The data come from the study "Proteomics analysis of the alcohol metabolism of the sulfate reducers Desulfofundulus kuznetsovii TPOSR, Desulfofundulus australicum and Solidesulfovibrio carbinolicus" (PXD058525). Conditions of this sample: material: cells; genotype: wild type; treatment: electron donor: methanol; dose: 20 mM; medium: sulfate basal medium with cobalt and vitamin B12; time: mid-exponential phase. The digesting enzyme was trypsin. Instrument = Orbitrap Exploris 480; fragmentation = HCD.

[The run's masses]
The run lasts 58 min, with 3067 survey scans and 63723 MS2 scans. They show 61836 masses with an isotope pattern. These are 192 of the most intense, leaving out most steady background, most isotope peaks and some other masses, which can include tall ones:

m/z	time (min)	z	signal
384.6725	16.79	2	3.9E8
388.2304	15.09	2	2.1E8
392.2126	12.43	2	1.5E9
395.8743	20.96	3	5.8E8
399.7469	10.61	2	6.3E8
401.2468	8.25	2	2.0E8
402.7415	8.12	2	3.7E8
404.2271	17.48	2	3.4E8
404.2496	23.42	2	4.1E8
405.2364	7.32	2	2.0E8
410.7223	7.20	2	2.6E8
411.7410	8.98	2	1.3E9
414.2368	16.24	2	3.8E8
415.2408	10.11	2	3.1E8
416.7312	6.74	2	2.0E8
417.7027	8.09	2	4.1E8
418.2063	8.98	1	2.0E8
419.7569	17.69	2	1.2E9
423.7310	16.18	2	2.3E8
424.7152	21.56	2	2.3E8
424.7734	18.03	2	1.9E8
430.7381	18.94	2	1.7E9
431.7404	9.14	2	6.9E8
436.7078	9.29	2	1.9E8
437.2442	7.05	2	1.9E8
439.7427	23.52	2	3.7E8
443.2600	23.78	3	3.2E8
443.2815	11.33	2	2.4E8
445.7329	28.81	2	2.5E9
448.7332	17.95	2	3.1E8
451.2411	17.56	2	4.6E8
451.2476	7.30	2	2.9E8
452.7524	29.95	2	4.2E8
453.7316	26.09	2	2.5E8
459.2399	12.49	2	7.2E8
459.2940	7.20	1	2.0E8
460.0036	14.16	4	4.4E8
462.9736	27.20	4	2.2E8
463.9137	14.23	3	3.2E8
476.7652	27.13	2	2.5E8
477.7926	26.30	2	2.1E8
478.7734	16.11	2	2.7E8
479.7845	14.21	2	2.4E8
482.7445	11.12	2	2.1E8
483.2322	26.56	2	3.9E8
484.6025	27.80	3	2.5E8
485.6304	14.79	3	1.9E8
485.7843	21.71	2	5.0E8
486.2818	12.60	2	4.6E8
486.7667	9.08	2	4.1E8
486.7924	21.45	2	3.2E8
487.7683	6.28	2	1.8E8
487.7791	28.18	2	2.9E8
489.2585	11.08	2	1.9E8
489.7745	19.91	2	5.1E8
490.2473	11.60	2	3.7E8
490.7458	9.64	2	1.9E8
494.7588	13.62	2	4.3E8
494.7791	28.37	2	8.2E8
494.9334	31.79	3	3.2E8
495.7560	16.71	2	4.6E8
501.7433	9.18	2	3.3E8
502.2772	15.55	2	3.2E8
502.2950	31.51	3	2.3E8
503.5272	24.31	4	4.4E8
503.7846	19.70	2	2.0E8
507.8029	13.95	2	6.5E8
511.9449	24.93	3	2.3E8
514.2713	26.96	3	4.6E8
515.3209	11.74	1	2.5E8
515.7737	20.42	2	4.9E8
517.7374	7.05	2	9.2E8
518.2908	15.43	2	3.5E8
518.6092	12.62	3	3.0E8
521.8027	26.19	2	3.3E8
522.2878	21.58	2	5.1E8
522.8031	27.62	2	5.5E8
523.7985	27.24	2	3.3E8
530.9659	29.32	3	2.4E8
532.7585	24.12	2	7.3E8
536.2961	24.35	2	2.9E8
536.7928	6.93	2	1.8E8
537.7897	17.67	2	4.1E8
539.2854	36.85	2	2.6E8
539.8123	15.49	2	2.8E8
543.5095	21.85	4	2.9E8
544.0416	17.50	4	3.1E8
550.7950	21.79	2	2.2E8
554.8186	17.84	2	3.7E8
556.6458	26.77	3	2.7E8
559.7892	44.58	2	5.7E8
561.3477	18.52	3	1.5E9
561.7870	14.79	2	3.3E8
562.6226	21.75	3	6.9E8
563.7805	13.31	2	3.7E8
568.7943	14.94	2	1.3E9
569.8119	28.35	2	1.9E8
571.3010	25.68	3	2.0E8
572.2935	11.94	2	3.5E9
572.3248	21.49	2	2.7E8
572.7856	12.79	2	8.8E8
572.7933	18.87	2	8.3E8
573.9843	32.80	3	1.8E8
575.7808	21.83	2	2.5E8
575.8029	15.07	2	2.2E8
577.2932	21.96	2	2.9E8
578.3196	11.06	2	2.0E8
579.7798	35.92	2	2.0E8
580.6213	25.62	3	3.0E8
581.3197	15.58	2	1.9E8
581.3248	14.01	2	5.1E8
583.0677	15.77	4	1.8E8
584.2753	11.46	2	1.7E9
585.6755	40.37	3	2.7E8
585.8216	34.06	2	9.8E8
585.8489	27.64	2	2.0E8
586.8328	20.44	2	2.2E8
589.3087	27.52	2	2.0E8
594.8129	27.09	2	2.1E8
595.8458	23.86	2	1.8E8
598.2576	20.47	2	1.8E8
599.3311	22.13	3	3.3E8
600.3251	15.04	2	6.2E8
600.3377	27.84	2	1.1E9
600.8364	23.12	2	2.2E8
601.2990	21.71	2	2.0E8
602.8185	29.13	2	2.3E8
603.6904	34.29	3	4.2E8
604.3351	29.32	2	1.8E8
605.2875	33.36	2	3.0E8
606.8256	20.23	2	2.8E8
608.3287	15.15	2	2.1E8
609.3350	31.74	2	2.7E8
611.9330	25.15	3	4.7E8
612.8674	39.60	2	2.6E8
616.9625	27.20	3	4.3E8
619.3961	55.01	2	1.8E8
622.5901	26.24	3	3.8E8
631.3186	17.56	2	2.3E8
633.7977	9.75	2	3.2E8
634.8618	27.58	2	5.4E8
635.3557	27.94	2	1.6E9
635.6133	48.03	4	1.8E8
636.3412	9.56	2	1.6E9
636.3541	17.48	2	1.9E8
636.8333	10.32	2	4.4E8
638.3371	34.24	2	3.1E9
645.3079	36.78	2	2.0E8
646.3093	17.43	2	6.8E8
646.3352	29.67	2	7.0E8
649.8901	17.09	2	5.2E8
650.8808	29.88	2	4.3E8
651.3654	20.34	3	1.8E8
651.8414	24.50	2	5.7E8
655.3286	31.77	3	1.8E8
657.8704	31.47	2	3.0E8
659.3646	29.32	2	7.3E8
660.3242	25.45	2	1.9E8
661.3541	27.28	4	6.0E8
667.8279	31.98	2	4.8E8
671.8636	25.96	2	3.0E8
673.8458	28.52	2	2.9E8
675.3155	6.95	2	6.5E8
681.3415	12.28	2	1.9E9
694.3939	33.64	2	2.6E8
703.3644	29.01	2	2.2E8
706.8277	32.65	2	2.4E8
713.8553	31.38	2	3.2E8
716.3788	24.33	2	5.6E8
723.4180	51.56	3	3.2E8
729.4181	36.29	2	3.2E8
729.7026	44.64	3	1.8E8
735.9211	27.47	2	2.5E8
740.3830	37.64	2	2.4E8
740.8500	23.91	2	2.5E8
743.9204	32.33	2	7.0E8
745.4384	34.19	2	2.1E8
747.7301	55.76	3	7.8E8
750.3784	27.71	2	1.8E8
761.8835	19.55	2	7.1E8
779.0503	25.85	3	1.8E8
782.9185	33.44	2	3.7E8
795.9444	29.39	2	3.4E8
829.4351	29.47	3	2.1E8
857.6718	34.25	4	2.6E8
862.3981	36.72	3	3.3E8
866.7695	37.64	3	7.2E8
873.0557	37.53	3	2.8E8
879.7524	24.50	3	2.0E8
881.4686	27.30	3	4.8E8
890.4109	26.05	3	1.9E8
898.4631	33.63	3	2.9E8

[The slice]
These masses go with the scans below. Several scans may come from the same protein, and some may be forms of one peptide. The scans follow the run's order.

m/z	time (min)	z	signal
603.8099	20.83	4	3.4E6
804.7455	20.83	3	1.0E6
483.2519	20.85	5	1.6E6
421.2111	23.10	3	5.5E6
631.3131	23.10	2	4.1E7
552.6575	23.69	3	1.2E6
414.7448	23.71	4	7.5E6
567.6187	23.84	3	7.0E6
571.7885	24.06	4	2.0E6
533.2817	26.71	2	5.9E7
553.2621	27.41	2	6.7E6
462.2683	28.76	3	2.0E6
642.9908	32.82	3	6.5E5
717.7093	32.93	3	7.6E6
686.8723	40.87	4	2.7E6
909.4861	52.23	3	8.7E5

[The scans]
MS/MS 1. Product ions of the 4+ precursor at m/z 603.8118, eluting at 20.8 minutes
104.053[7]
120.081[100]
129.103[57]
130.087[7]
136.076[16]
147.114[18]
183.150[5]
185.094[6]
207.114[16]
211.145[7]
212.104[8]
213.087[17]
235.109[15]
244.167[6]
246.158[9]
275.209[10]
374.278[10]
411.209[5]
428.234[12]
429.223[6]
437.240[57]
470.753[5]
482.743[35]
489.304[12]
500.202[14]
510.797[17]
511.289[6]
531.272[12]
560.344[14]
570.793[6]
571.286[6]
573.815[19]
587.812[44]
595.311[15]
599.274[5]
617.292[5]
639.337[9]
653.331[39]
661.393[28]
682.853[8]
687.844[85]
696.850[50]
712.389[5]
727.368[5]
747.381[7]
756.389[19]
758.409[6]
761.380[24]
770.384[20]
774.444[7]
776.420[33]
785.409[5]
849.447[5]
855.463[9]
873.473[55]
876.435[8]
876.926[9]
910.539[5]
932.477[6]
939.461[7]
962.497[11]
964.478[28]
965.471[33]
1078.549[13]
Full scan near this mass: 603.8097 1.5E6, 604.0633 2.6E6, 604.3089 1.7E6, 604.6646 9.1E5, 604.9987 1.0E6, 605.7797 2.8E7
Hits:
* AYIAHRHDPLMSFPDTADVKK: secure
Peak annotations:
104.053[7] imm. M
120.081[100] imm. F
129.103[57] y1-H2O
130.087[7] y1-NH3
136.076[16] imm. Y
147.114[18] y1
183.150[5] int. PL-CO
185.094[6] int. DP-CO
207.114[16] a2
211.145[7] int. PL
212.104[8] unknown
213.087[17] int. DP
235.109[15] b2
244.167[6] unknown
246.158[9] unknown
275.209[10] y2
374.278[10] y3
411.209[5] unknown
428.234[12] y8-H2O 2+
429.223[6] unknown
437.240[57] y8 2+
470.753[5] unknown
482.743[35] b8 2+
489.304[12] y4
500.202[14] int. PDTAD
510.797[17] unknown
511.289[6] unknown
531.272[12] b9 2+
560.344[14] y5
570.793[6] unknown
571.286[6] unknown
573.815[19] unknown
587.812[44] b10 2+
595.311[15] unknown
599.274[5] int. PDTADV
617.292[5] unknown
639.337[9] unknown
653.331[39] b11 2+
661.393[28] y6
682.853[8] unknown
687.844[85] b12-H2O 2+
696.850[50] b12 2+
712.389[5] b6
727.368[5] unknown
747.381[7] unknown
756.389[19] unknown
758.409[6] y7-H2O
761.380[24] b13-H2O 2+
770.384[20] b13 2+
774.444[7] unknown
776.420[33] y7
785.409[5] unknown
849.447[5] b7
855.463[9] y8-H2O
873.473[55] y8
876.435[8] unknown
876.926[9] unknown
910.539[5] unknown
932.477[6] unknown
939.461[7] unknown
962.497[11] unknown
964.478[28] b8
965.471[33] unknown
1078.549[13] unknown

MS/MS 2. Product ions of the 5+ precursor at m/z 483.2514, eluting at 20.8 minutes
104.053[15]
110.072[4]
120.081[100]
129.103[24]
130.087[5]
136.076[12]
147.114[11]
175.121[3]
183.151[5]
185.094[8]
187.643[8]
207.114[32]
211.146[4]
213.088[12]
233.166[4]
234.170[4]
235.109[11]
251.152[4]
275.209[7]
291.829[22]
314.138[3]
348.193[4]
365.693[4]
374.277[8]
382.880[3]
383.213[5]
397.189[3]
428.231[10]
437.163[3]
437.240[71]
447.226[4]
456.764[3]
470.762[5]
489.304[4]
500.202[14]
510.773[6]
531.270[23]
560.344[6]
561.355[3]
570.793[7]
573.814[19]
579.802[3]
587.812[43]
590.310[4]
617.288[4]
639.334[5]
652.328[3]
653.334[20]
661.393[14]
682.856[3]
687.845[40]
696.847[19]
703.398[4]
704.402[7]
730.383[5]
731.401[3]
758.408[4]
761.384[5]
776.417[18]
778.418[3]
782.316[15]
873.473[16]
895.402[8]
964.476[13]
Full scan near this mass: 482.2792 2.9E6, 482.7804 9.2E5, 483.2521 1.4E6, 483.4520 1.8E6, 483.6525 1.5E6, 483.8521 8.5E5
Same neutral mass as scan 1, at another charge and at about the same time. The peaks in common include scan 1's y2, y3, y4, y5, y6, y7, y8 and y8 2+.
Hits:
* AYIAHRHDPLMSFPDTADVKK: secure
Peak annotations:
104.053[15] imm. M
110.072[4] imm. H
120.081[100] imm. F
129.103[24] y1-H2O
130.087[5] y1-NH3
136.076[12] imm. Y
147.114[11] y1
175.121[3] unknown
183.151[5] int. PL-CO
185.094[8] int. DP-CO
187.643[8] y3 2+
207.114[32] a2
211.146[4] int. PL
213.088[12] int. DP
233.166[4] unknown
234.170[4] unknown
235.109[11] b2
251.152[4] unknown
275.209[7] y2
291.829[22] y8 3+
314.138[3] int. PDT
348.193[4] b3
365.693[4] unknown
374.277[8] y3
382.880[3] unknown
383.213[5] unknown
397.189[3] unknown
428.231[10] y8-H2O 2+
437.163[3] unknown
437.240[71] y8 2+
447.226[4] unknown
456.764[3] unknown
470.762[5] unknown
489.304[4] y4
500.202[14] int. PDTAD
510.773[6] y9 2+
531.270[23] b9 2+
560.344[6] y5
561.355[3] unknown
570.793[7] unknown
573.814[19] unknown
579.802[3] unknown
587.812[43] b10 2+
590.310[4] unknown
617.288[4] unknown
639.334[5] unknown
652.328[3] unknown
653.334[20] b11 2+
661.393[14] y6
682.856[3] unknown
687.845[40] b12-H2O 2+
696.847[19] b12 2+
703.398[4] unknown
704.402[7] unknown
730.383[5] unknown
731.401[3] unknown
758.408[4] y7-H2O
761.384[5] b13-H2O 2+
776.417[18] y7
778.418[3] unknown
782.316[15] unknown
873.473[16] y8
895.402[8] unknown
964.476[13] b8

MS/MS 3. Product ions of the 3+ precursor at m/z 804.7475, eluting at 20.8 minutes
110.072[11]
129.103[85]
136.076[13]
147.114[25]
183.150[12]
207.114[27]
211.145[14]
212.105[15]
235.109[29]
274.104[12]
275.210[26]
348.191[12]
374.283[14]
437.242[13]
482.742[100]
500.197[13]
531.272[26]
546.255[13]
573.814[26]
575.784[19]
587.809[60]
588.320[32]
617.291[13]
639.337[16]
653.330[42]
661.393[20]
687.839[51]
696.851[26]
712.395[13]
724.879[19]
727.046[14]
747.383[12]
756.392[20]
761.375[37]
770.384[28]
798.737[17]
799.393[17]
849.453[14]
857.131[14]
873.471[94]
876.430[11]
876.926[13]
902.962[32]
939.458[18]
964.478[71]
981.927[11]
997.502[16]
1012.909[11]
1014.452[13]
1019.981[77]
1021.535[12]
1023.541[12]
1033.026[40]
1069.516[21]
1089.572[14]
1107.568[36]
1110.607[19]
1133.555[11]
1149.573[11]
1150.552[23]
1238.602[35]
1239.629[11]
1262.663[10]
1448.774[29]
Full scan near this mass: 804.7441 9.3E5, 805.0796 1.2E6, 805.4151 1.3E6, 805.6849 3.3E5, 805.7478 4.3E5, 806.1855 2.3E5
Same neutral mass as scan 2, in a different charge state and at about the same time. Shared peaks include scan 2's b11 2+, b12 2+, y1, y2, y3, y6, y8 and y8 2+.
Hits:
* AYIAHRHDPLMSFPDTADVKK: secure
Peak annotations:
110.072[11] imm. H
129.103[85] y1-H2O
136.076[13] imm. Y
147.114[25] y1
183.150[12] int. PL-CO
207.114[27] a2
211.145[14] int. PL
212.105[15] unknown
235.109[29] b2
274.104[12] unknown
275.210[26] y2
348.191[12] b3
374.283[14] y3
437.242[13] y8 2+
482.742[100] b8 2+
500.197[13] unknown
531.272[26] b9 2+
546.255[13] int. HRHD
573.814[26] unknown
575.784[19] unknown
587.809[60] b10 2+
588.320[32] unknown
617.291[13] unknown
639.337[16] unknown
653.330[42] b11 2+
661.393[20] y6
687.839[51] b12-H2O 2+
696.851[26] b12 2+
712.395[13] b6
724.879[19] y13 2+
727.046[14] unknown
747.383[12] unknown
756.392[20] unknown
761.375[37] b13-H2O 2+
770.384[28] b13 2+
798.737[17] prec-H2O 3+
799.393[17] unknown
849.453[14] b7
857.131[14] unknown
873.471[94] y8
876.430[11] b15 2+
876.926[13] b15 2+ 13C
902.962[32] unknown
939.458[18] unknown
964.478[71] b8
981.927[11] unknown
997.502[16] y17 2+
1012.909[11] unknown
1014.452[13] unknown
1019.981[77] b18 2+
1021.535[12] unknown
1023.541[12] unknown
1033.026[40] y18 2+
1069.516[21] b19 2+
1089.572[14] y19 2+
1107.568[36] y10
1110.607[19] unknown
1133.555[11] b20 2+
1149.573[11] unknown
1150.552[23] unknown
1238.602[35] y11
1239.629[11] unknown
1262.663[10] unknown
1448.774[29] y13

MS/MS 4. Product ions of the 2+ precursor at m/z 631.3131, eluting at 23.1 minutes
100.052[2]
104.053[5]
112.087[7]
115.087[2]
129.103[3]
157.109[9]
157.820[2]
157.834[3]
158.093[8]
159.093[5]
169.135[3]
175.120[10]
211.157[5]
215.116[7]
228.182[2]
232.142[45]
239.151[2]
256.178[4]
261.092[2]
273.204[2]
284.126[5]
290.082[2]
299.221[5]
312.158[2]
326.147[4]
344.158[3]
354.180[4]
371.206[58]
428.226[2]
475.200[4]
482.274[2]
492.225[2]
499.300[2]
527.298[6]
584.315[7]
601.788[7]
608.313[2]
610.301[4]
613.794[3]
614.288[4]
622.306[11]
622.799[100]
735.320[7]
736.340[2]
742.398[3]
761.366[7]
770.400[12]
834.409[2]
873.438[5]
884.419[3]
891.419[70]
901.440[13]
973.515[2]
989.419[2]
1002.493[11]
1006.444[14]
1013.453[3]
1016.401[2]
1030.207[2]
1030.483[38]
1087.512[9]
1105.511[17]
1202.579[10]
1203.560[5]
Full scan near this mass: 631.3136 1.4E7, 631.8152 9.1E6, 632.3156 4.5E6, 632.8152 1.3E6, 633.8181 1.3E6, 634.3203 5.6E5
Hits:
* RVDGVGWMEGR: secure
Peak annotations:
100.052[2] unknown
104.053[5] imm. M
112.087[7] imm. R-NH3
115.087[2] unknown
129.103[3] unknown
157.109[9] y1-H2O
157.820[2] unknown
157.834[3] unknown
158.093[8] y1-NH3
159.093[5] imm. W
169.135[3] unknown
175.120[10] y1
211.157[5] unknown
215.116[7] y2-NH3
228.182[2] a2
232.142[45] y2
239.151[2] b2-NH3
256.178[4] b2
261.092[2] int. ME
273.204[2] unknown
284.126[5] unknown
290.082[2] unknown
299.221[5] unknown
312.158[2] unknown
326.147[4] unknown
344.158[3] y3-NH3
354.180[4] b3-NH3
371.206[58] b3
428.226[2] b4
475.200[4] y4-NH3
482.274[2] unknown
492.225[2] y4
499.300[2] a5
527.298[6] b5
584.315[7] b6
601.788[7] unknown
608.313[2] unknown
610.301[4] unknown
613.794[3] unknown
614.288[4] unknown
622.306[11] prec-H2O 2+
622.799[100] prec-NH3 2+
735.320[7] y6
736.340[2] unknown
742.398[3] a7
761.366[7] unknown
770.400[12] b7
834.409[2] y7
873.438[5] a8
884.419[3] b8-NH3
891.419[70] y8
901.440[13] b8
973.515[2] unknown
989.419[2] y9-NH3
1002.493[11] a9
1006.444[14] y9
1013.453[3] b9-NH3
1016.401[2] unknown
1030.207[2] unknown
1030.483[38] b9
1087.512[9] b10
1105.511[17] y10
1202.579[10] unknown
1203.560[5] unknown

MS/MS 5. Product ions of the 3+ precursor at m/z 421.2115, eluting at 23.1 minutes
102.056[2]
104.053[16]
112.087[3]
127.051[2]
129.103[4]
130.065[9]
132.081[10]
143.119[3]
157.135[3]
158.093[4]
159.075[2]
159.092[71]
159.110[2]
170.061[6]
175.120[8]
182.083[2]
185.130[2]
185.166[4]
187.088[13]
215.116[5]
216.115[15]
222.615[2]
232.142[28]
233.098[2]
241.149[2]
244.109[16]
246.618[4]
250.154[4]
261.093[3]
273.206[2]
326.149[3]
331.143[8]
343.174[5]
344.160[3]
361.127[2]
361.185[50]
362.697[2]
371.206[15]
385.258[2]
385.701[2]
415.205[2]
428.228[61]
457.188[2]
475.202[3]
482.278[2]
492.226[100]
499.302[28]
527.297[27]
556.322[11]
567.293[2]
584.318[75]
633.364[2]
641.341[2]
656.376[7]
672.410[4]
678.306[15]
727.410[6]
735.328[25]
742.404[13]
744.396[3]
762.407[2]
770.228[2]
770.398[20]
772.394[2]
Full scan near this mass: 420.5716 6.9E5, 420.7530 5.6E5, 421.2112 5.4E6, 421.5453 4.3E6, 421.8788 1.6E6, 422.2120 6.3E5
The same neutral mass as scan 4, in a different charge state and at about the same time. Shared peaks include that scan's b4, b5, b6, b7, y1, y2, y4 and y6.
Hits:
* RVDGVGWMEGR: secure
Peak annotations:
102.056[2] imm. E
104.053[16] imm. M
112.087[3] imm. R-NH3
127.051[2] unknown
129.103[4] unknown
130.065[9] unknown
132.081[10] unknown
143.119[3] unknown
157.135[3] unknown
158.093[4] y1-NH3
159.075[2] unknown
159.092[71] imm. W
159.110[2] unknown
170.061[6] unknown
175.120[8] y1
182.083[2] unknown
185.130[2] unknown
185.166[4] unknown
187.088[13] unknown
215.116[5] y2-NH3
216.115[15] int. GW-CO
222.615[2] unknown
232.142[28] y2
233.098[2] int. ME-CO
241.149[2] unknown
244.109[16] int. GW
246.618[4] y4 2+
250.154[4] unknown
261.093[3] int. ME
273.206[2] unknown
326.149[3] unknown
331.143[8] y5-NH3 2+
343.174[5] y3-H2O
344.160[3] y3-NH3
361.127[2] unknown
361.185[50] y3
362.697[2] unknown
371.206[15] b3
385.258[2] unknown
385.701[2] b7 2+
415.205[2] prec-H2O 3+
428.228[61] b4
457.188[2] unknown
475.202[3] y4-NH3
482.278[2] unknown
492.226[100] y4
499.302[28] a5
527.297[27] b5
556.322[11] a6
567.293[2] b6-NH3
584.318[75] b6
633.364[2] unknown
641.341[2] unknown
656.376[7] unknown
672.410[4] unknown
678.306[15] y5
727.410[6] unknown
735.328[25] y6
742.404[13] a7
744.396[3] unknown
762.407[2] unknown
770.228[2] unknown
770.398[20] b7
772.394[2] unknown

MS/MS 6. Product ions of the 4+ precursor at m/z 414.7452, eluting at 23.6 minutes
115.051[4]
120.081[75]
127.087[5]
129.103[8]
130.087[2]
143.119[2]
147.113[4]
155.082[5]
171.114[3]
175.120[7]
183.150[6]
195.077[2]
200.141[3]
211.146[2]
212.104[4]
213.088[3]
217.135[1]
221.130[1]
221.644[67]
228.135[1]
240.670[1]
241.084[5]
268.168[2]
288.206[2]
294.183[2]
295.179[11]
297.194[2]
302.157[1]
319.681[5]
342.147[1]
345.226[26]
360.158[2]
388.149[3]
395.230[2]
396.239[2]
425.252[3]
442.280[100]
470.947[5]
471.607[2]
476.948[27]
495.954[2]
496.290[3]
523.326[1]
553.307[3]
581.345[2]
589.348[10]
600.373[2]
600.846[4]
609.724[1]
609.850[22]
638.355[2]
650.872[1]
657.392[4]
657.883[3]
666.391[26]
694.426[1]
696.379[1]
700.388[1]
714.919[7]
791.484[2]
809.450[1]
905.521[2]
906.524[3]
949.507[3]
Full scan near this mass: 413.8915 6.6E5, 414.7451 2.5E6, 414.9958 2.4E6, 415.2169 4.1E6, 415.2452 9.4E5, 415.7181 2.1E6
Hits:
* LGGPLLRPVDDKTFK: secure
Peak annotations:
115.051[4] int. GG
120.081[75] imm. F
127.087[5] int. GP-CO
129.103[8] y1-H2O
130.087[2] y1-NH3
143.119[2] a2
147.113[4] y1
155.082[5] int. GP
171.114[3] b2
175.120[7] unknown
183.150[6] int. PL-CO
195.077[2] unknown
200.141[3] a3
211.146[2] int. PL
212.104[4] int. GGP
213.088[3] unknown
217.135[1] unknown
221.130[1] unknown
221.644[67] unknown
228.135[1] b3
240.670[1] unknown
241.084[5] unknown
268.168[2] int. GPL
288.206[2] unknown
294.183[2] y2
295.179[11] unknown
297.194[2] unknown
302.157[1] unknown
319.681[5] y5 2+
342.147[1] unknown
345.226[26] b7-H2O 2+
360.158[2] unknown
388.149[3] unknown
395.230[2] y3
396.239[2] unknown
425.252[3] unknown
442.280[100] unknown
470.947[5] unknown
471.607[2] unknown
476.948[27] y12 3+
495.954[2] y13 3+
496.290[3] y13 3+ 13C
523.326[1] y4
553.307[3] y9 2+
581.345[2] unknown
589.348[10] unknown
600.373[2] unknown
600.846[4] y10-H2O 2+
609.724[1] unknown
609.850[22] y10 2+
638.355[2] y5
650.872[1] unknown
657.392[4] y11-H2O 2+
657.883[3] y11-NH3 2+
666.391[26] y11 2+
694.426[1] unknown
696.379[1] unknown
700.388[1] unknown
714.919[7] y12 2+
791.484[2] unknown
809.450[1] unknown
905.521[2] unknown
906.524[3] unknown
949.507[3] y8

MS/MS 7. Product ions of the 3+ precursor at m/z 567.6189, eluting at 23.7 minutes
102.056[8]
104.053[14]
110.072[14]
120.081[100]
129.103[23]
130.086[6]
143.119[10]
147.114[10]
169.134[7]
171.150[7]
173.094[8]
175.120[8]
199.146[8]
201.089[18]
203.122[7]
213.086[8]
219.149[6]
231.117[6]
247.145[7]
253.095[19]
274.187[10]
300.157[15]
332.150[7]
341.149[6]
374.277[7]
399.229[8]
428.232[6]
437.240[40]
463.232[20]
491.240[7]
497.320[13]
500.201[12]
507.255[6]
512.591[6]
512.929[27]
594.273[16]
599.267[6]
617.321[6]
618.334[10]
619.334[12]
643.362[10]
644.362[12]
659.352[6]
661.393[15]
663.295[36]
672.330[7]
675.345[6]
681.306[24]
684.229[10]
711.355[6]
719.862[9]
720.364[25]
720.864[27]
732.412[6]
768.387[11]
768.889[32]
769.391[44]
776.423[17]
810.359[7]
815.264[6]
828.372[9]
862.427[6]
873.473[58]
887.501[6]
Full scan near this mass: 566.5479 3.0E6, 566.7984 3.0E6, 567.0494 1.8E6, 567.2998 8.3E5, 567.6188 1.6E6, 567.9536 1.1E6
Compared with scan 1, this peptide measures about 711.38 Da lighter. The peaks in common include scan 1's y1, y3, y6, y7, y8 and y8 2+. Shifted by that mass: scan 1's b8 to 253.095 (b2 here).
Hits:
* HDPLMSFPDTADVKK: secure
Peak annotations:
102.056[8] unknown
104.053[14] imm. M
110.072[14] imm. H
120.081[100] imm. F
129.103[23] y1-H2O
130.086[6] y1-NH3
143.119[10] unknown
147.114[10] y1
169.134[7] unknown
171.150[7] unknown
173.094[8] int. TA
175.120[8] unknown
199.146[8] unknown
201.089[18] unknown
203.122[7] unknown
213.086[8] int. DP
219.149[6] unknown
231.117[6] unknown
247.145[7] unknown
253.095[19] b2
274.187[10] unknown
300.157[15] unknown
332.150[7] b6-H2O 2+
341.149[6] unknown
374.277[7] y3
399.229[8] unknown
428.232[6] y8-H2O 2+
437.240[40] y8 2+
463.232[20] b4
491.240[7] unknown
497.320[13] unknown
500.201[12] int. PDTAD
507.255[6] unknown
512.591[6] unknown
512.929[27] unknown
594.273[16] b5
599.267[6] int. PDTADV
617.321[6] unknown
618.334[10] unknown
619.334[12] unknown
643.362[10] unknown
644.362[12] y6-NH3
659.352[6] unknown
661.393[15] y6
663.295[36] b6-H2O
672.330[7] unknown
675.345[6] unknown
681.306[24] b6
684.229[10] unknown
711.355[6] unknown
719.862[9] unknown
720.364[25] unknown
720.864[27] unknown
732.412[6] unknown
768.387[11] unknown
768.889[32] unknown
769.391[44] unknown
776.423[17] y7
810.359[7] b7-H2O
815.264[6] unknown
828.372[9] b7
862.427[6] unknown
873.473[58] y8
887.501[6] unknown

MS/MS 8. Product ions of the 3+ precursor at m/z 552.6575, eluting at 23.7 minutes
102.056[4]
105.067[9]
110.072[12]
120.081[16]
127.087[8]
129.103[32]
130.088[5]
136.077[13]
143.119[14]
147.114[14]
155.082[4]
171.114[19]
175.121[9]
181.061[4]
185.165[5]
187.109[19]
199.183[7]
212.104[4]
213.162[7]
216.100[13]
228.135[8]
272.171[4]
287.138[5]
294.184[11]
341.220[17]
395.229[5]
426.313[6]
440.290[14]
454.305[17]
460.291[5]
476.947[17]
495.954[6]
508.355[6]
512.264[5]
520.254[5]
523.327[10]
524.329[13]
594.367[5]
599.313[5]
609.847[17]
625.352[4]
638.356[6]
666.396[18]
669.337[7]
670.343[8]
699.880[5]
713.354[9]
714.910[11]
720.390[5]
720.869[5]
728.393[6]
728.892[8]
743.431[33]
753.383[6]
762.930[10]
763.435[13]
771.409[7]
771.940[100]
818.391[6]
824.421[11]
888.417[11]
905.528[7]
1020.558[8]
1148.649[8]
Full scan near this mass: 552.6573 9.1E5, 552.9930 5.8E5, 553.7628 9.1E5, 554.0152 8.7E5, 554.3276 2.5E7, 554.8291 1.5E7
Same neutral mass as scan 6, in a different charge state and at about the same time. The peaks in common include that scan's y3, y4, y5, y10 2+, y11 2+, y12 2+, y12 3+ and y13 3+.
Hits:
* LGGPLLRPVDDKTFK: secure
Peak annotations:
102.056[4] unknown
105.067[9] unknown
110.072[12] unknown
120.081[16] imm. F
127.087[8] int. GP-CO
129.103[32] y1-H2O
130.088[5] y1-NH3
136.077[13] unknown
143.119[14] a2
147.114[14] y1
155.082[4] int. GP
171.114[19] b2
175.121[9] unknown
181.061[4] unknown
185.165[5] unknown
187.109[19] unknown
199.183[7] unknown
212.104[4] int. GGP
213.162[7] unknown
216.100[13] unknown
228.135[8] b3
272.171[4] unknown
287.138[5] unknown
294.184[11] y2
341.220[17] unknown
395.229[5] y3
426.313[6] unknown
440.290[14] unknown
454.305[17] unknown
460.291[5] unknown
476.947[17] y12 3+
495.954[6] y13 3+
508.355[6] unknown
512.264[5] unknown
520.254[5] unknown
523.327[10] y4
524.329[13] unknown
594.367[5] unknown
599.313[5] unknown
609.847[17] y10 2+
625.352[4] unknown
638.356[6] y5
666.396[18] y11 2+
669.337[7] unknown
670.343[8] unknown
699.880[5] unknown
713.354[9] unknown
714.910[11] y12 2+
720.390[5] unknown
720.869[5] unknown
728.393[6] unknown
728.892[8] unknown
743.431[33] y13 2+
753.383[6] y6
762.930[10] y14-H2O 2+
763.435[13] y14-NH3 2+
771.409[7] unknown
771.940[100] y14 2+
818.391[6] unknown
824.421[11] unknown
888.417[11] unknown
905.528[7] unknown
1020.558[8] unknown
1148.649[8] unknown

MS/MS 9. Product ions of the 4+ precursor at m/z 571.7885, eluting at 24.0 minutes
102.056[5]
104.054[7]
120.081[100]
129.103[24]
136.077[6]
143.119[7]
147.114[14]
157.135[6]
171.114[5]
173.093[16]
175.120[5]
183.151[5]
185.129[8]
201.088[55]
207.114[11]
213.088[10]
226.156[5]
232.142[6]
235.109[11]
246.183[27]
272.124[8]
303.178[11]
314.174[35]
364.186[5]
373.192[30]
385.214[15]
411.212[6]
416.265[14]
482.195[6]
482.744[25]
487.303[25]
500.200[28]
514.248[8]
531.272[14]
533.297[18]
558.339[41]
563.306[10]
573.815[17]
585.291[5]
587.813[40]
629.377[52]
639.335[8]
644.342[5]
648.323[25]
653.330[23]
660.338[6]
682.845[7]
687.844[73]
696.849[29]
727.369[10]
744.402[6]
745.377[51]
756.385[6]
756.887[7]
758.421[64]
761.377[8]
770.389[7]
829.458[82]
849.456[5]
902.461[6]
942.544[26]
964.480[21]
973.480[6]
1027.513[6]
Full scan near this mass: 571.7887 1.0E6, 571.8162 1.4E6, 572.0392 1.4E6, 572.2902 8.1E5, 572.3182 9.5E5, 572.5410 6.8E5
Compared with scan 1, this peptide measures about 128.09 Da lighter. Recurring here: that scan's b8, b8 2+, b9 2+, b10 2+, b11 2+, b12 2+, b13 2+ and y1. Shifted by that mass, divided by the ion's charge: that scan's y3 to 246.183 (y2 here), y6 to 533.297 (y5 here), y7 to 648.323 (y6 here), y8 to 745.377 (y7 here), y8 2+ to 373.192 (y7 2+ here).
Hits:
* AYIAHRHDPLMSFPDTADVK: secure
Peak annotations:
102.056[5] unknown
104.054[7] imm. M
120.081[100] imm. F
129.103[24] y1-H2O
136.077[6] imm. Y
143.119[7] unknown
147.114[14] y1
157.135[6] int. IA-CO
171.114[5] unknown
173.093[16] int. TA
175.120[5] unknown
183.151[5] unknown
185.129[8] int. IA
201.088[55] unknown
207.114[11] a2
213.088[10] int. DP
226.156[5] unknown
232.142[6] unknown
235.109[11] b2
246.183[27] y2
272.124[8] unknown
303.178[11] unknown
314.174[35] unknown
364.186[5] y7-H2O 2+
373.192[30] y7 2+
385.214[15] unknown
411.212[6] unknown
416.265[14] unknown
482.195[6] unknown
482.744[25] b8 2+
487.303[25] unknown
500.200[28] int. PDTAD
514.248[8] unknown
531.272[14] b9 2+
533.297[18] y5
558.339[41] unknown
563.306[10] unknown
573.815[17] unknown
585.291[5] unknown
587.813[40] b10 2+
629.377[52] unknown
639.335[8] unknown
644.342[5] unknown
648.323[25] y6
653.330[23] b11 2+
660.338[6] unknown
682.845[7] unknown
687.844[73] b12-H2O 2+
696.849[29] b12 2+
727.369[10] y7-H2O
744.402[6] unknown
745.377[51] y7
756.385[6] unknown
756.887[7] unknown
758.421[64] unknown
761.377[8] b13-H2O 2+
770.389[7] b13 2+
829.458[82] unknown
849.456[5] b7
902.461[6] unknown
942.544[26] unknown
964.480[21] b8
973.480[6] unknown
1027.513[6] unknown
Probable co-eluting peptide: AEIAEAAALAGR, 2+, precursor 571.82. Ions: y1 175.120; b2 201.088; y2 232.142; y3 303.178; b3 314.174; y4 416.265; y5 487.303; y6 558.339; b6 585.291; y7 629.377; y8 758.421; y9 829.458; y10 942.544

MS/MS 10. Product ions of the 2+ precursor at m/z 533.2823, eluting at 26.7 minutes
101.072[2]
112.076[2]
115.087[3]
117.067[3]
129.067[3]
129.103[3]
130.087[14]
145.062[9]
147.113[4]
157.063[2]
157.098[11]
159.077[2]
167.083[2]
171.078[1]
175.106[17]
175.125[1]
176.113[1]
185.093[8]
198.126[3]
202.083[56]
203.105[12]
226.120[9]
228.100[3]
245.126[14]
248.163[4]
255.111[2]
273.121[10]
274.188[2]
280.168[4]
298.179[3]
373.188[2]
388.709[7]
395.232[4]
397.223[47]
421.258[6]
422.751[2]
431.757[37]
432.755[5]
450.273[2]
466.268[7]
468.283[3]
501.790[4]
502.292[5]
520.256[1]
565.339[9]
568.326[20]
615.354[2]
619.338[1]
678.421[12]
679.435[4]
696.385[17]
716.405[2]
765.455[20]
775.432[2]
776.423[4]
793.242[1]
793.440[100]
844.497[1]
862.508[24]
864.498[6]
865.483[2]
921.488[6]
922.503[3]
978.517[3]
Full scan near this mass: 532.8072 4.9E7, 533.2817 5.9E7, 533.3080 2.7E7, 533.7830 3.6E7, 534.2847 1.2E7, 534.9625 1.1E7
Hits:
* SGGAPQFFVR: secure
Peak annotations:
101.072[2] imm. Q
112.076[2] unknown
115.087[3] unknown
117.067[3] a2
129.067[3] int. GA
129.103[3] unknown
130.087[14] unknown
145.062[9] b2
147.113[4] unknown
157.063[2] unknown
157.098[11] unknown
159.077[2] unknown
167.083[2] unknown
171.078[1] unknown
175.106[17] unknown
175.125[1] unknown
176.113[1] unknown
185.093[8] unknown
198.126[3] int. PQ-CO
202.083[56] b3
203.105[12] unknown
226.120[9] int. PQ
228.100[3] unknown
245.126[14] a4
248.163[4] unknown
255.111[2] b4-H2O
273.121[10] b4
274.188[2] y2
280.168[4] unknown
298.179[3] unknown
373.188[2] int. PQF
388.709[7] y6-NH3 2+
395.232[4] unknown
397.223[47] y6 2+
421.258[6] y3
422.751[2] unknown
431.757[37] unknown
432.755[5] unknown
450.273[2] unknown
466.268[7] unknown
468.283[3] unknown
501.790[4] unknown
502.292[5] unknown
520.256[1] int. PQFF
565.339[9] unknown
568.326[20] y4
615.354[2] unknown
619.338[1] unknown
678.421[12] unknown
679.435[4] unknown
696.385[17] y5
716.405[2] unknown
765.455[20] unknown
775.432[2] unknown
776.423[4] unknown
793.242[1] unknown
793.440[100] y6
844.497[1] unknown
862.508[24] unknown
864.498[6] unknown
865.483[2] unknown
921.488[6] unknown
922.503[3] unknown
978.517[3] y9
Probable co-eluting peptide: TTPSIVAFTK, 2+, precursor 532.81. Ions: y1 147.113; b2 203.105; y2 248.163; y3 395.232; y4 466.268; y5 565.339; y6 678.421; y7 765.455; y8 862.508

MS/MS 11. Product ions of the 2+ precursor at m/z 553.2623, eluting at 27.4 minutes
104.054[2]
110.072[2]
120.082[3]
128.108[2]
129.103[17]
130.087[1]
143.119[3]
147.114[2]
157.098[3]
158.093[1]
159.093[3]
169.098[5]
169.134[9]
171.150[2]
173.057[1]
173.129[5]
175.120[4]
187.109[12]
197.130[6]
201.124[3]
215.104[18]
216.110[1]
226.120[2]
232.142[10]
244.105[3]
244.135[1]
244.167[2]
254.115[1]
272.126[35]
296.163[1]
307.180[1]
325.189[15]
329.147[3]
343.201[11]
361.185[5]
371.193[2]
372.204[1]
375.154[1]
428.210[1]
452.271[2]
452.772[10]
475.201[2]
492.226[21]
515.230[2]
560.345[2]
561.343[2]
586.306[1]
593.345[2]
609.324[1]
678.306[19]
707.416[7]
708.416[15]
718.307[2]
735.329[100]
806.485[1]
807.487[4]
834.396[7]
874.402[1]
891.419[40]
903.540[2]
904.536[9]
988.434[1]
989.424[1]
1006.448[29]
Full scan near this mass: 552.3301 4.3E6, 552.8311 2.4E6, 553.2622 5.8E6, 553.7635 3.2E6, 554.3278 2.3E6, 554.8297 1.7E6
Relative to scan 4, the neutral mass is about 156.10 Da lighter. Shared peaks include scan 4's y1, y2, y4, y6, y7, y8 and y9. Shifted by that mass: that scan's b3 to 215.104 (b2 here), b4 to 272.126 (b3 here), b5 to 371.193 (b4 here).
Hits:
* VDGVGWMEGR: secure
Peak annotations:
104.054[2] imm. M
110.072[2] unknown
120.082[3] unknown
128.108[2] unknown
129.103[17] int. GV-CO
130.087[1] unknown
143.119[3] unknown
147.114[2] unknown
157.098[3] int. GV
158.093[1] y1-NH3
159.093[3] imm. W
169.098[5] unknown
169.134[9] unknown
171.150[2] unknown
173.057[1] int. DG
173.129[5] unknown
175.120[4] y1
187.109[12] a2
197.130[6] unknown
201.124[3] unknown
215.104[18] b2
216.110[1] unknown
226.120[2] unknown
232.142[10] y2
244.105[3] unknown
244.135[1] unknown
244.167[2] unknown
254.115[1] b3-H2O
272.126[35] b3
296.163[1] unknown
307.180[1] unknown
325.189[15] unknown
329.147[3] int. DGVG
343.201[11] a4
361.185[5] y3
371.193[2] b4
372.204[1] unknown
375.154[1] int. GWM
428.210[1] unknown
452.271[2] unknown
452.772[10] unknown
475.201[2] y4-NH3
492.226[21] y4
515.230[2] unknown
560.345[2] unknown
561.343[2] unknown
586.306[1] unknown
593.345[2] unknown
609.324[1] unknown
678.306[19] y5
707.416[7] unknown
708.416[15] unknown
718.307[2] y6-NH3
735.329[100] y6
806.485[1] unknown
807.487[4] unknown
834.396[7] y7
874.402[1] unknown
891.419[40] y8
903.540[2] unknown
904.536[9] unknown
988.434[1] y9-H2O
989.424[1] y9-NH3
1006.448[29] y9
Probable co-eluting peptide: VTPVFAASALK, 2+, precursor 552.33. Ions: y1 147.114; b2 201.124; y6 560.345; y7 707.416; y8 806.485; y9 903.540

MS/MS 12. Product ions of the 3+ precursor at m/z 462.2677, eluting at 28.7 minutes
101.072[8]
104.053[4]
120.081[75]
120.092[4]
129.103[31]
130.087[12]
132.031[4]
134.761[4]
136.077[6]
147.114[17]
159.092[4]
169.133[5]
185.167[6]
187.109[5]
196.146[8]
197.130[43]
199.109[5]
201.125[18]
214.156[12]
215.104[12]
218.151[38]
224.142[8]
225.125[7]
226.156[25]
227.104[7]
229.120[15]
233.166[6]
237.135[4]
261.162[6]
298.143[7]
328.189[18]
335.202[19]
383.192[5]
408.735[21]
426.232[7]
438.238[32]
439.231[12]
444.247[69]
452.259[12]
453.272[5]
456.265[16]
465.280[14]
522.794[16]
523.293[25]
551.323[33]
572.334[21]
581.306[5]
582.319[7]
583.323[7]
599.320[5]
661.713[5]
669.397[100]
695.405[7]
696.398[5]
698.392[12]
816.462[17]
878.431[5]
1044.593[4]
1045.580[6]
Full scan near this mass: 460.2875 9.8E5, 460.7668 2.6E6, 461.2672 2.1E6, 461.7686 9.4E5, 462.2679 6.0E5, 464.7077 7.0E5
Hits:
* QLVDLFPKPEAK: secure
Peak annotations:
101.072[8] a1
104.053[4] unknown
120.081[75] imm. F
120.092[4] unknown
129.103[31] y1-H2O
130.087[12] y1-NH3
132.031[4] unknown
134.761[4] unknown
136.077[6] unknown
147.114[17] y1
159.092[4] unknown
169.133[5] unknown
185.167[6] unknown
187.109[5] int. VD-CO
196.146[8] unknown
197.130[43] unknown
199.109[5] int. PE-CO
201.125[18] y2-NH3
214.156[12] a2
215.104[12] int. VD
218.151[38] y2
224.142[8] b2-H2O
225.125[7] b2-NH3
226.156[25] int. PK
227.104[7] int. PE
229.120[15] int. DL
233.166[6] int. LF-CO
237.135[4] unknown
261.162[6] int. LF
298.143[7] int. PEA
328.189[18] int. LVD
335.202[19] y6 2+
383.192[5] unknown
408.735[21] y7 2+
426.232[7] y4-H2O
438.238[32] b4-H2O
439.231[12] unknown
444.247[69] y4
452.259[12] unknown
453.272[5] unknown
456.265[16] prec-H2O 3+
465.280[14] y8 2+
522.794[16] y9 2+
523.293[25] int. PKPEA
551.323[33] b5-H2O
572.334[21] y5
581.306[5] unknown
582.319[7] unknown
583.323[7] unknown
599.320[5] unknown
661.713[5] unknown
669.397[100] y6
695.405[7] unknown
696.398[5] unknown
698.392[12] b6-H2O
816.462[17] y7
878.431[5] unknown
1044.593[4] y9
1045.580[6] unknown

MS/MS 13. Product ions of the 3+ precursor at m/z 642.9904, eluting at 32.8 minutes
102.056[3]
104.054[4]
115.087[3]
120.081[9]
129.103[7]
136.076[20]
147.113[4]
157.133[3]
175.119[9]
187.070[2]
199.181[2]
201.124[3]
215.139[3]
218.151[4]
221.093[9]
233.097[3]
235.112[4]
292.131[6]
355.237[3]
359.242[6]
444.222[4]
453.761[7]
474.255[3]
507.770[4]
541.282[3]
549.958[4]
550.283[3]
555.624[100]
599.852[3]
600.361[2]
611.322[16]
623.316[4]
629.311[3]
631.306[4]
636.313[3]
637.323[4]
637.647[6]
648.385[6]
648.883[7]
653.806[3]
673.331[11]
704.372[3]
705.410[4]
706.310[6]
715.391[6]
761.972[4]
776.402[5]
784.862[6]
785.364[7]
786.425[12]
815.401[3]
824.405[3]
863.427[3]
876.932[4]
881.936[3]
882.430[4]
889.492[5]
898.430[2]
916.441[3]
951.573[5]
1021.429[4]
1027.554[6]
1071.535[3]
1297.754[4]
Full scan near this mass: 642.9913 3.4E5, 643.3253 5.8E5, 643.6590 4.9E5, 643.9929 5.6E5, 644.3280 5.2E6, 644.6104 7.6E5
Hits:
* FDTRADWEIYRDLAR: probable
Peak annotations:
102.056[3] imm. E
104.054[4] unknown
115.087[3] unknown
120.081[9] imm. F
129.103[7] unknown
136.076[20] imm. Y
147.113[4] unknown
157.133[3] unknown
175.119[9] y1
187.070[2] unknown
199.181[2] unknown
201.124[3] unknown
215.139[3] unknown
218.151[4] unknown
221.093[9] unknown
233.097[3] unknown
235.112[4] a2
292.131[6] unknown
355.237[3] unknown
359.242[6] y3
444.222[4] int. DTRA
453.761[7] y7 2+
474.255[3] unknown
507.770[4] unknown
541.282[3] unknown
549.958[4] unknown
550.283[3] unknown
555.624[100] y13 3+
599.852[3] unknown
600.361[2] unknown
611.322[16] y9 2+
623.316[4] unknown
629.311[3] unknown
631.306[4] unknown
636.313[3] unknown
637.323[4] prec-NH3 3+
637.647[6] unknown
648.385[6] unknown
648.883[7] unknown
653.806[3] unknown
673.331[11] unknown
704.372[3] unknown
705.410[4] unknown
706.310[6] b6
715.391[6] unknown
761.972[4] unknown
776.402[5] y6-NH3
784.862[6] b12 2+
785.364[7] b12 2+ 13C
786.425[12] unknown
815.401[3] unknown
824.405[3] y13-NH3 2+
863.427[3] unknown
876.932[4] b14 2+
881.936[3] y14-NH3 2+
882.430[4] unknown
889.492[5] y7-NH3
898.430[2] unknown
916.441[3] unknown
951.573[5] unknown
1021.429[4] b8
1027.554[6] unknown
1071.535[3] unknown
1297.754[4] unknown

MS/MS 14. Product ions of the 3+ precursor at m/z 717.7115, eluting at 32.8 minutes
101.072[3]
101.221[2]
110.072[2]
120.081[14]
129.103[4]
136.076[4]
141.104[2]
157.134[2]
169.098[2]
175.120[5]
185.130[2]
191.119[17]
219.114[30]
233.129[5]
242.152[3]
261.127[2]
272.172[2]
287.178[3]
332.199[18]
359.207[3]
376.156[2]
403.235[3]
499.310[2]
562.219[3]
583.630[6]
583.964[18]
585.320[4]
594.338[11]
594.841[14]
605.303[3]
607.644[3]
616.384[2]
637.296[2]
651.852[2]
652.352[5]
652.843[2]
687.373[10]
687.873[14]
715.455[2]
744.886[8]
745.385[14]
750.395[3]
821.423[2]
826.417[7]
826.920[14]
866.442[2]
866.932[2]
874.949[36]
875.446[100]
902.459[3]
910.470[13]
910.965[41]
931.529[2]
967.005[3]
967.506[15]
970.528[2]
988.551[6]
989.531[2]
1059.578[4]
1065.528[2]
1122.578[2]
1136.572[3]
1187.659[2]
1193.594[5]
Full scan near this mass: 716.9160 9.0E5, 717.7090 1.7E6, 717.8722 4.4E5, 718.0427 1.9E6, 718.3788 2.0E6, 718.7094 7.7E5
Hits:
* AFIAPYDADFAAAATGVPARR: secure
Peak annotations:
101.072[3] unknown
101.221[2] unknown
110.072[2] unknown
120.081[14] imm. F
129.103[4] unknown
136.076[4] imm. Y
141.104[2] unknown
157.134[2] unknown
169.098[2] unknown
175.120[5] y1
185.130[2] unknown
191.119[17] a2
219.114[30] b2
233.129[5] unknown
242.152[3] unknown
261.127[2] unknown
272.172[2] unknown
287.178[3] unknown
332.199[18] b3
359.207[3] unknown
376.156[2] unknown
403.235[3] b4
499.310[2] y4
562.219[3] int. PYDAD
583.630[6] unknown
583.964[18] unknown
585.320[4] unknown
594.338[11] y12 2+
594.841[14] y12 2+ 13C
605.303[3] unknown
607.644[3] unknown
616.384[2] unknown
637.296[2] unknown
651.852[2] y13 2+
652.352[5] unknown
652.843[2] unknown
687.373[10] y14 2+
687.873[14] y14 2+ 13C
715.455[2] unknown
744.886[8] y15 2+
745.385[14] y15 2+ 13C
750.395[3] unknown
821.423[2] unknown
826.417[7] y16 2+
826.920[14] unknown
866.442[2] y17-NH3 2+
866.932[2] unknown
874.949[36] y17 2+
875.446[100] unknown
902.459[3] unknown
910.470[13] y18 2+
910.965[41] unknown
931.529[2] unknown
967.005[3] y19 2+
967.506[15] unknown
970.528[2] unknown
988.551[6] unknown
989.531[2] unknown
1059.578[4] unknown
1065.528[2] unknown
1122.578[2] unknown
1136.572[3] unknown
1187.659[2] y12
1193.594[5] unknown

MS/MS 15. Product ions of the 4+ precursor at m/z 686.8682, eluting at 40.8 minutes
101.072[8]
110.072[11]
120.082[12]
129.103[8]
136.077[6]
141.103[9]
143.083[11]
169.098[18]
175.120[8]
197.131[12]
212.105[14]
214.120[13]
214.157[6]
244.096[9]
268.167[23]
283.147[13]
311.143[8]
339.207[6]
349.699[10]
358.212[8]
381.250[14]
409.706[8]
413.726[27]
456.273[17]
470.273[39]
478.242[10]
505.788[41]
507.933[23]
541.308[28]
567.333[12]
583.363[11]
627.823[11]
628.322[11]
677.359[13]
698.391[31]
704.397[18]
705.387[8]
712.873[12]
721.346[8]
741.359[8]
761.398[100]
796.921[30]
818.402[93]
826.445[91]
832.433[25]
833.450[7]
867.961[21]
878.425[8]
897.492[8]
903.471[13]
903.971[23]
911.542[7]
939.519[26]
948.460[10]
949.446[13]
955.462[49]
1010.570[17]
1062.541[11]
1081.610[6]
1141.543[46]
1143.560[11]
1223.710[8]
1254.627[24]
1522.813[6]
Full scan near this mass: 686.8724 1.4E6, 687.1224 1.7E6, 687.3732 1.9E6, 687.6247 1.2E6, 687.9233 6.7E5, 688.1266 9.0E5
Hits:
* IRELADQLAAAAPAVIWHPGWMTAR: secure
Peak annotations:
101.072[8] imm. Q
110.072[11] imm. H
120.082[12] unknown
129.103[8] unknown
136.077[6] unknown
141.103[9] int. AP-CO
143.083[11] int. AA
169.098[18] int. AP
175.120[8] y1
197.131[12] unknown
212.105[14] unknown
214.120[13] int. AAA
214.157[6] unknown
244.096[9] int. DQ
268.167[23] int. PAV
283.147[13] unknown
311.143[8] unknown
339.207[6] int. APAV
349.699[10] b6 2+
358.212[8] unknown
381.250[14] int. PAVI
409.706[8] y7 2+
413.726[27] b7 2+
456.273[17] unknown
470.273[39] b8 2+
478.242[10] y4
505.788[41] b9 2+
507.933[23] y13 3+
541.308[28] b10 2+
567.333[12] int. PAVIW
583.363[11] b5
627.823[11] y10 2+
628.322[11] y10 2+ 13C
677.359[13] y11 2+
698.391[31] b6
704.397[18] int. PAVIWH
705.387[8] unknown
712.873[12] y12 2+
721.346[8] y6
741.359[8] unknown
761.398[100] y13 2+
796.921[30] y14 2+
818.402[93] y7
826.445[91] b7
832.433[25] y15 2+
833.450[7] unknown
867.961[21] y16 2+
878.425[8] unknown
897.492[8] unknown
903.471[13] y17 2+
903.971[23] y17 2+ 13C
911.542[7] a8
939.519[26] b8
948.460[10] unknown
949.446[13] unknown
955.462[49] y8
1010.570[17] b9
1062.541[11] unknown
1081.610[6] b10
1141.543[46] y9
1143.560[11] unknown
1223.710[8] unknown
1254.627[24] y10
1522.813[6] unknown

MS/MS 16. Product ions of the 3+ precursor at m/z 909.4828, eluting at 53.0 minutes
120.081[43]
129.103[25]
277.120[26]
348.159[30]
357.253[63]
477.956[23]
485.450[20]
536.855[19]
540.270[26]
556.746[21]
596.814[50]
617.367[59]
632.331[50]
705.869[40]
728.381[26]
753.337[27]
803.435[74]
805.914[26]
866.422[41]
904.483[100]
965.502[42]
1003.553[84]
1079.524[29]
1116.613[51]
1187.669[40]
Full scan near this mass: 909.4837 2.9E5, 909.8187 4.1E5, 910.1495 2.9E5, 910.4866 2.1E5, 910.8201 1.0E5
Hits:
* GHFEAGPGLVNLAFEAIVTGEPYPIK: secure
Peak annotations:
120.081[43] imm. F
129.103[25] y1-H2O
277.120[26] int. FE
348.159[30] int. FEA
357.253[63] y3
477.956[23] unknown
485.450[20] unknown
536.855[19] unknown
540.270[26] b11 2+
556.746[21] unknown
596.814[50] b12 2+
617.367[59] y5
632.331[50] b13 2+
705.869[40] b14 2+
728.381[26] unknown
753.337[27] b8
803.435[74] y7
805.914[26] b16 2+
866.422[41] b9
904.483[100] y8
965.502[42] b10
1003.553[84] y9
1079.524[29] b11
1116.613[51] unknown
1187.669[40] y11

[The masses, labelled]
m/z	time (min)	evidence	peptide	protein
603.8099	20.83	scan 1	AYIAHRHDPLMSFPDTADVKK	Thiosulfate reductase (A0A4P6HN92)
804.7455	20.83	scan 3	AYIAHRHDPLMSFPDTADVKK	Thiosulfate reductase (A0A4P6HN92)
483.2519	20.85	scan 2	AYIAHRHDPLMSFPDTADVKK	Thiosulfate reductase (A0A4P6HN92)
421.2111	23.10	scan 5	RVDGVGWMEGR	Thiosulfate reductase (A0A4P6HN92)
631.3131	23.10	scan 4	RVDGVGWMEGR	Thiosulfate reductase (A0A4P6HN92)
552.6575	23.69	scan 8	LGGPLLRPVDDKTFK	Thiosulfate reductase (A0A4P6HN92)
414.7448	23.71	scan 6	LGGPLLRPVDDKTFK	Thiosulfate reductase (A0A4P6HN92)
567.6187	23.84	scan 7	HDPLMSFPDTADVKK	Thiosulfate reductase (A0A4P6HN92)
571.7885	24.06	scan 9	AYIAHRHDPLMSFPDTADVK	Thiosulfate reductase (A0A4P6HN92)
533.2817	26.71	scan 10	SGGAPQFFVR	Thiosulfate reductase (A0A4P6HN92)
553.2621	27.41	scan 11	VDGVGWMEGR	Thiosulfate reductase (A0A4P6HN92)
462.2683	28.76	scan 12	QLVDLFPKPEAK	Thiosulfate reductase (A0A4P6HN92)
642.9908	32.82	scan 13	FDTRADWEIYRDLAR	Thiosulfate reductase (A0A4P6HN92)
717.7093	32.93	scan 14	AFIAPYDADFAAAATGVPARR	Thiosulfate reductase (A0A4P6HN92)
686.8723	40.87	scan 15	IRELADQLAAAAPAVIWHPGWMTAR	Thiosulfate reductase (A0A4P6HN92)
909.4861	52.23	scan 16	GHFEAGPGLVNLAFEAIVTGEPYPIK	Thiosulfate reductase (A0A4P6HN92)

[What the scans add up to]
- Scans 1, 2, 3, 4, 5, 6, 7, 8, 9, 10, 11, 12, 13, 14, 15 and 16: 12 peptides of Thiosulfate reductase (C3Y92_16355, A0A4P6HN92, Solidesulfovibrio carbinolicus). These scans cover residues 253-298, 341-410, 452-461, 469-483 and 521-535 of its 695 residues.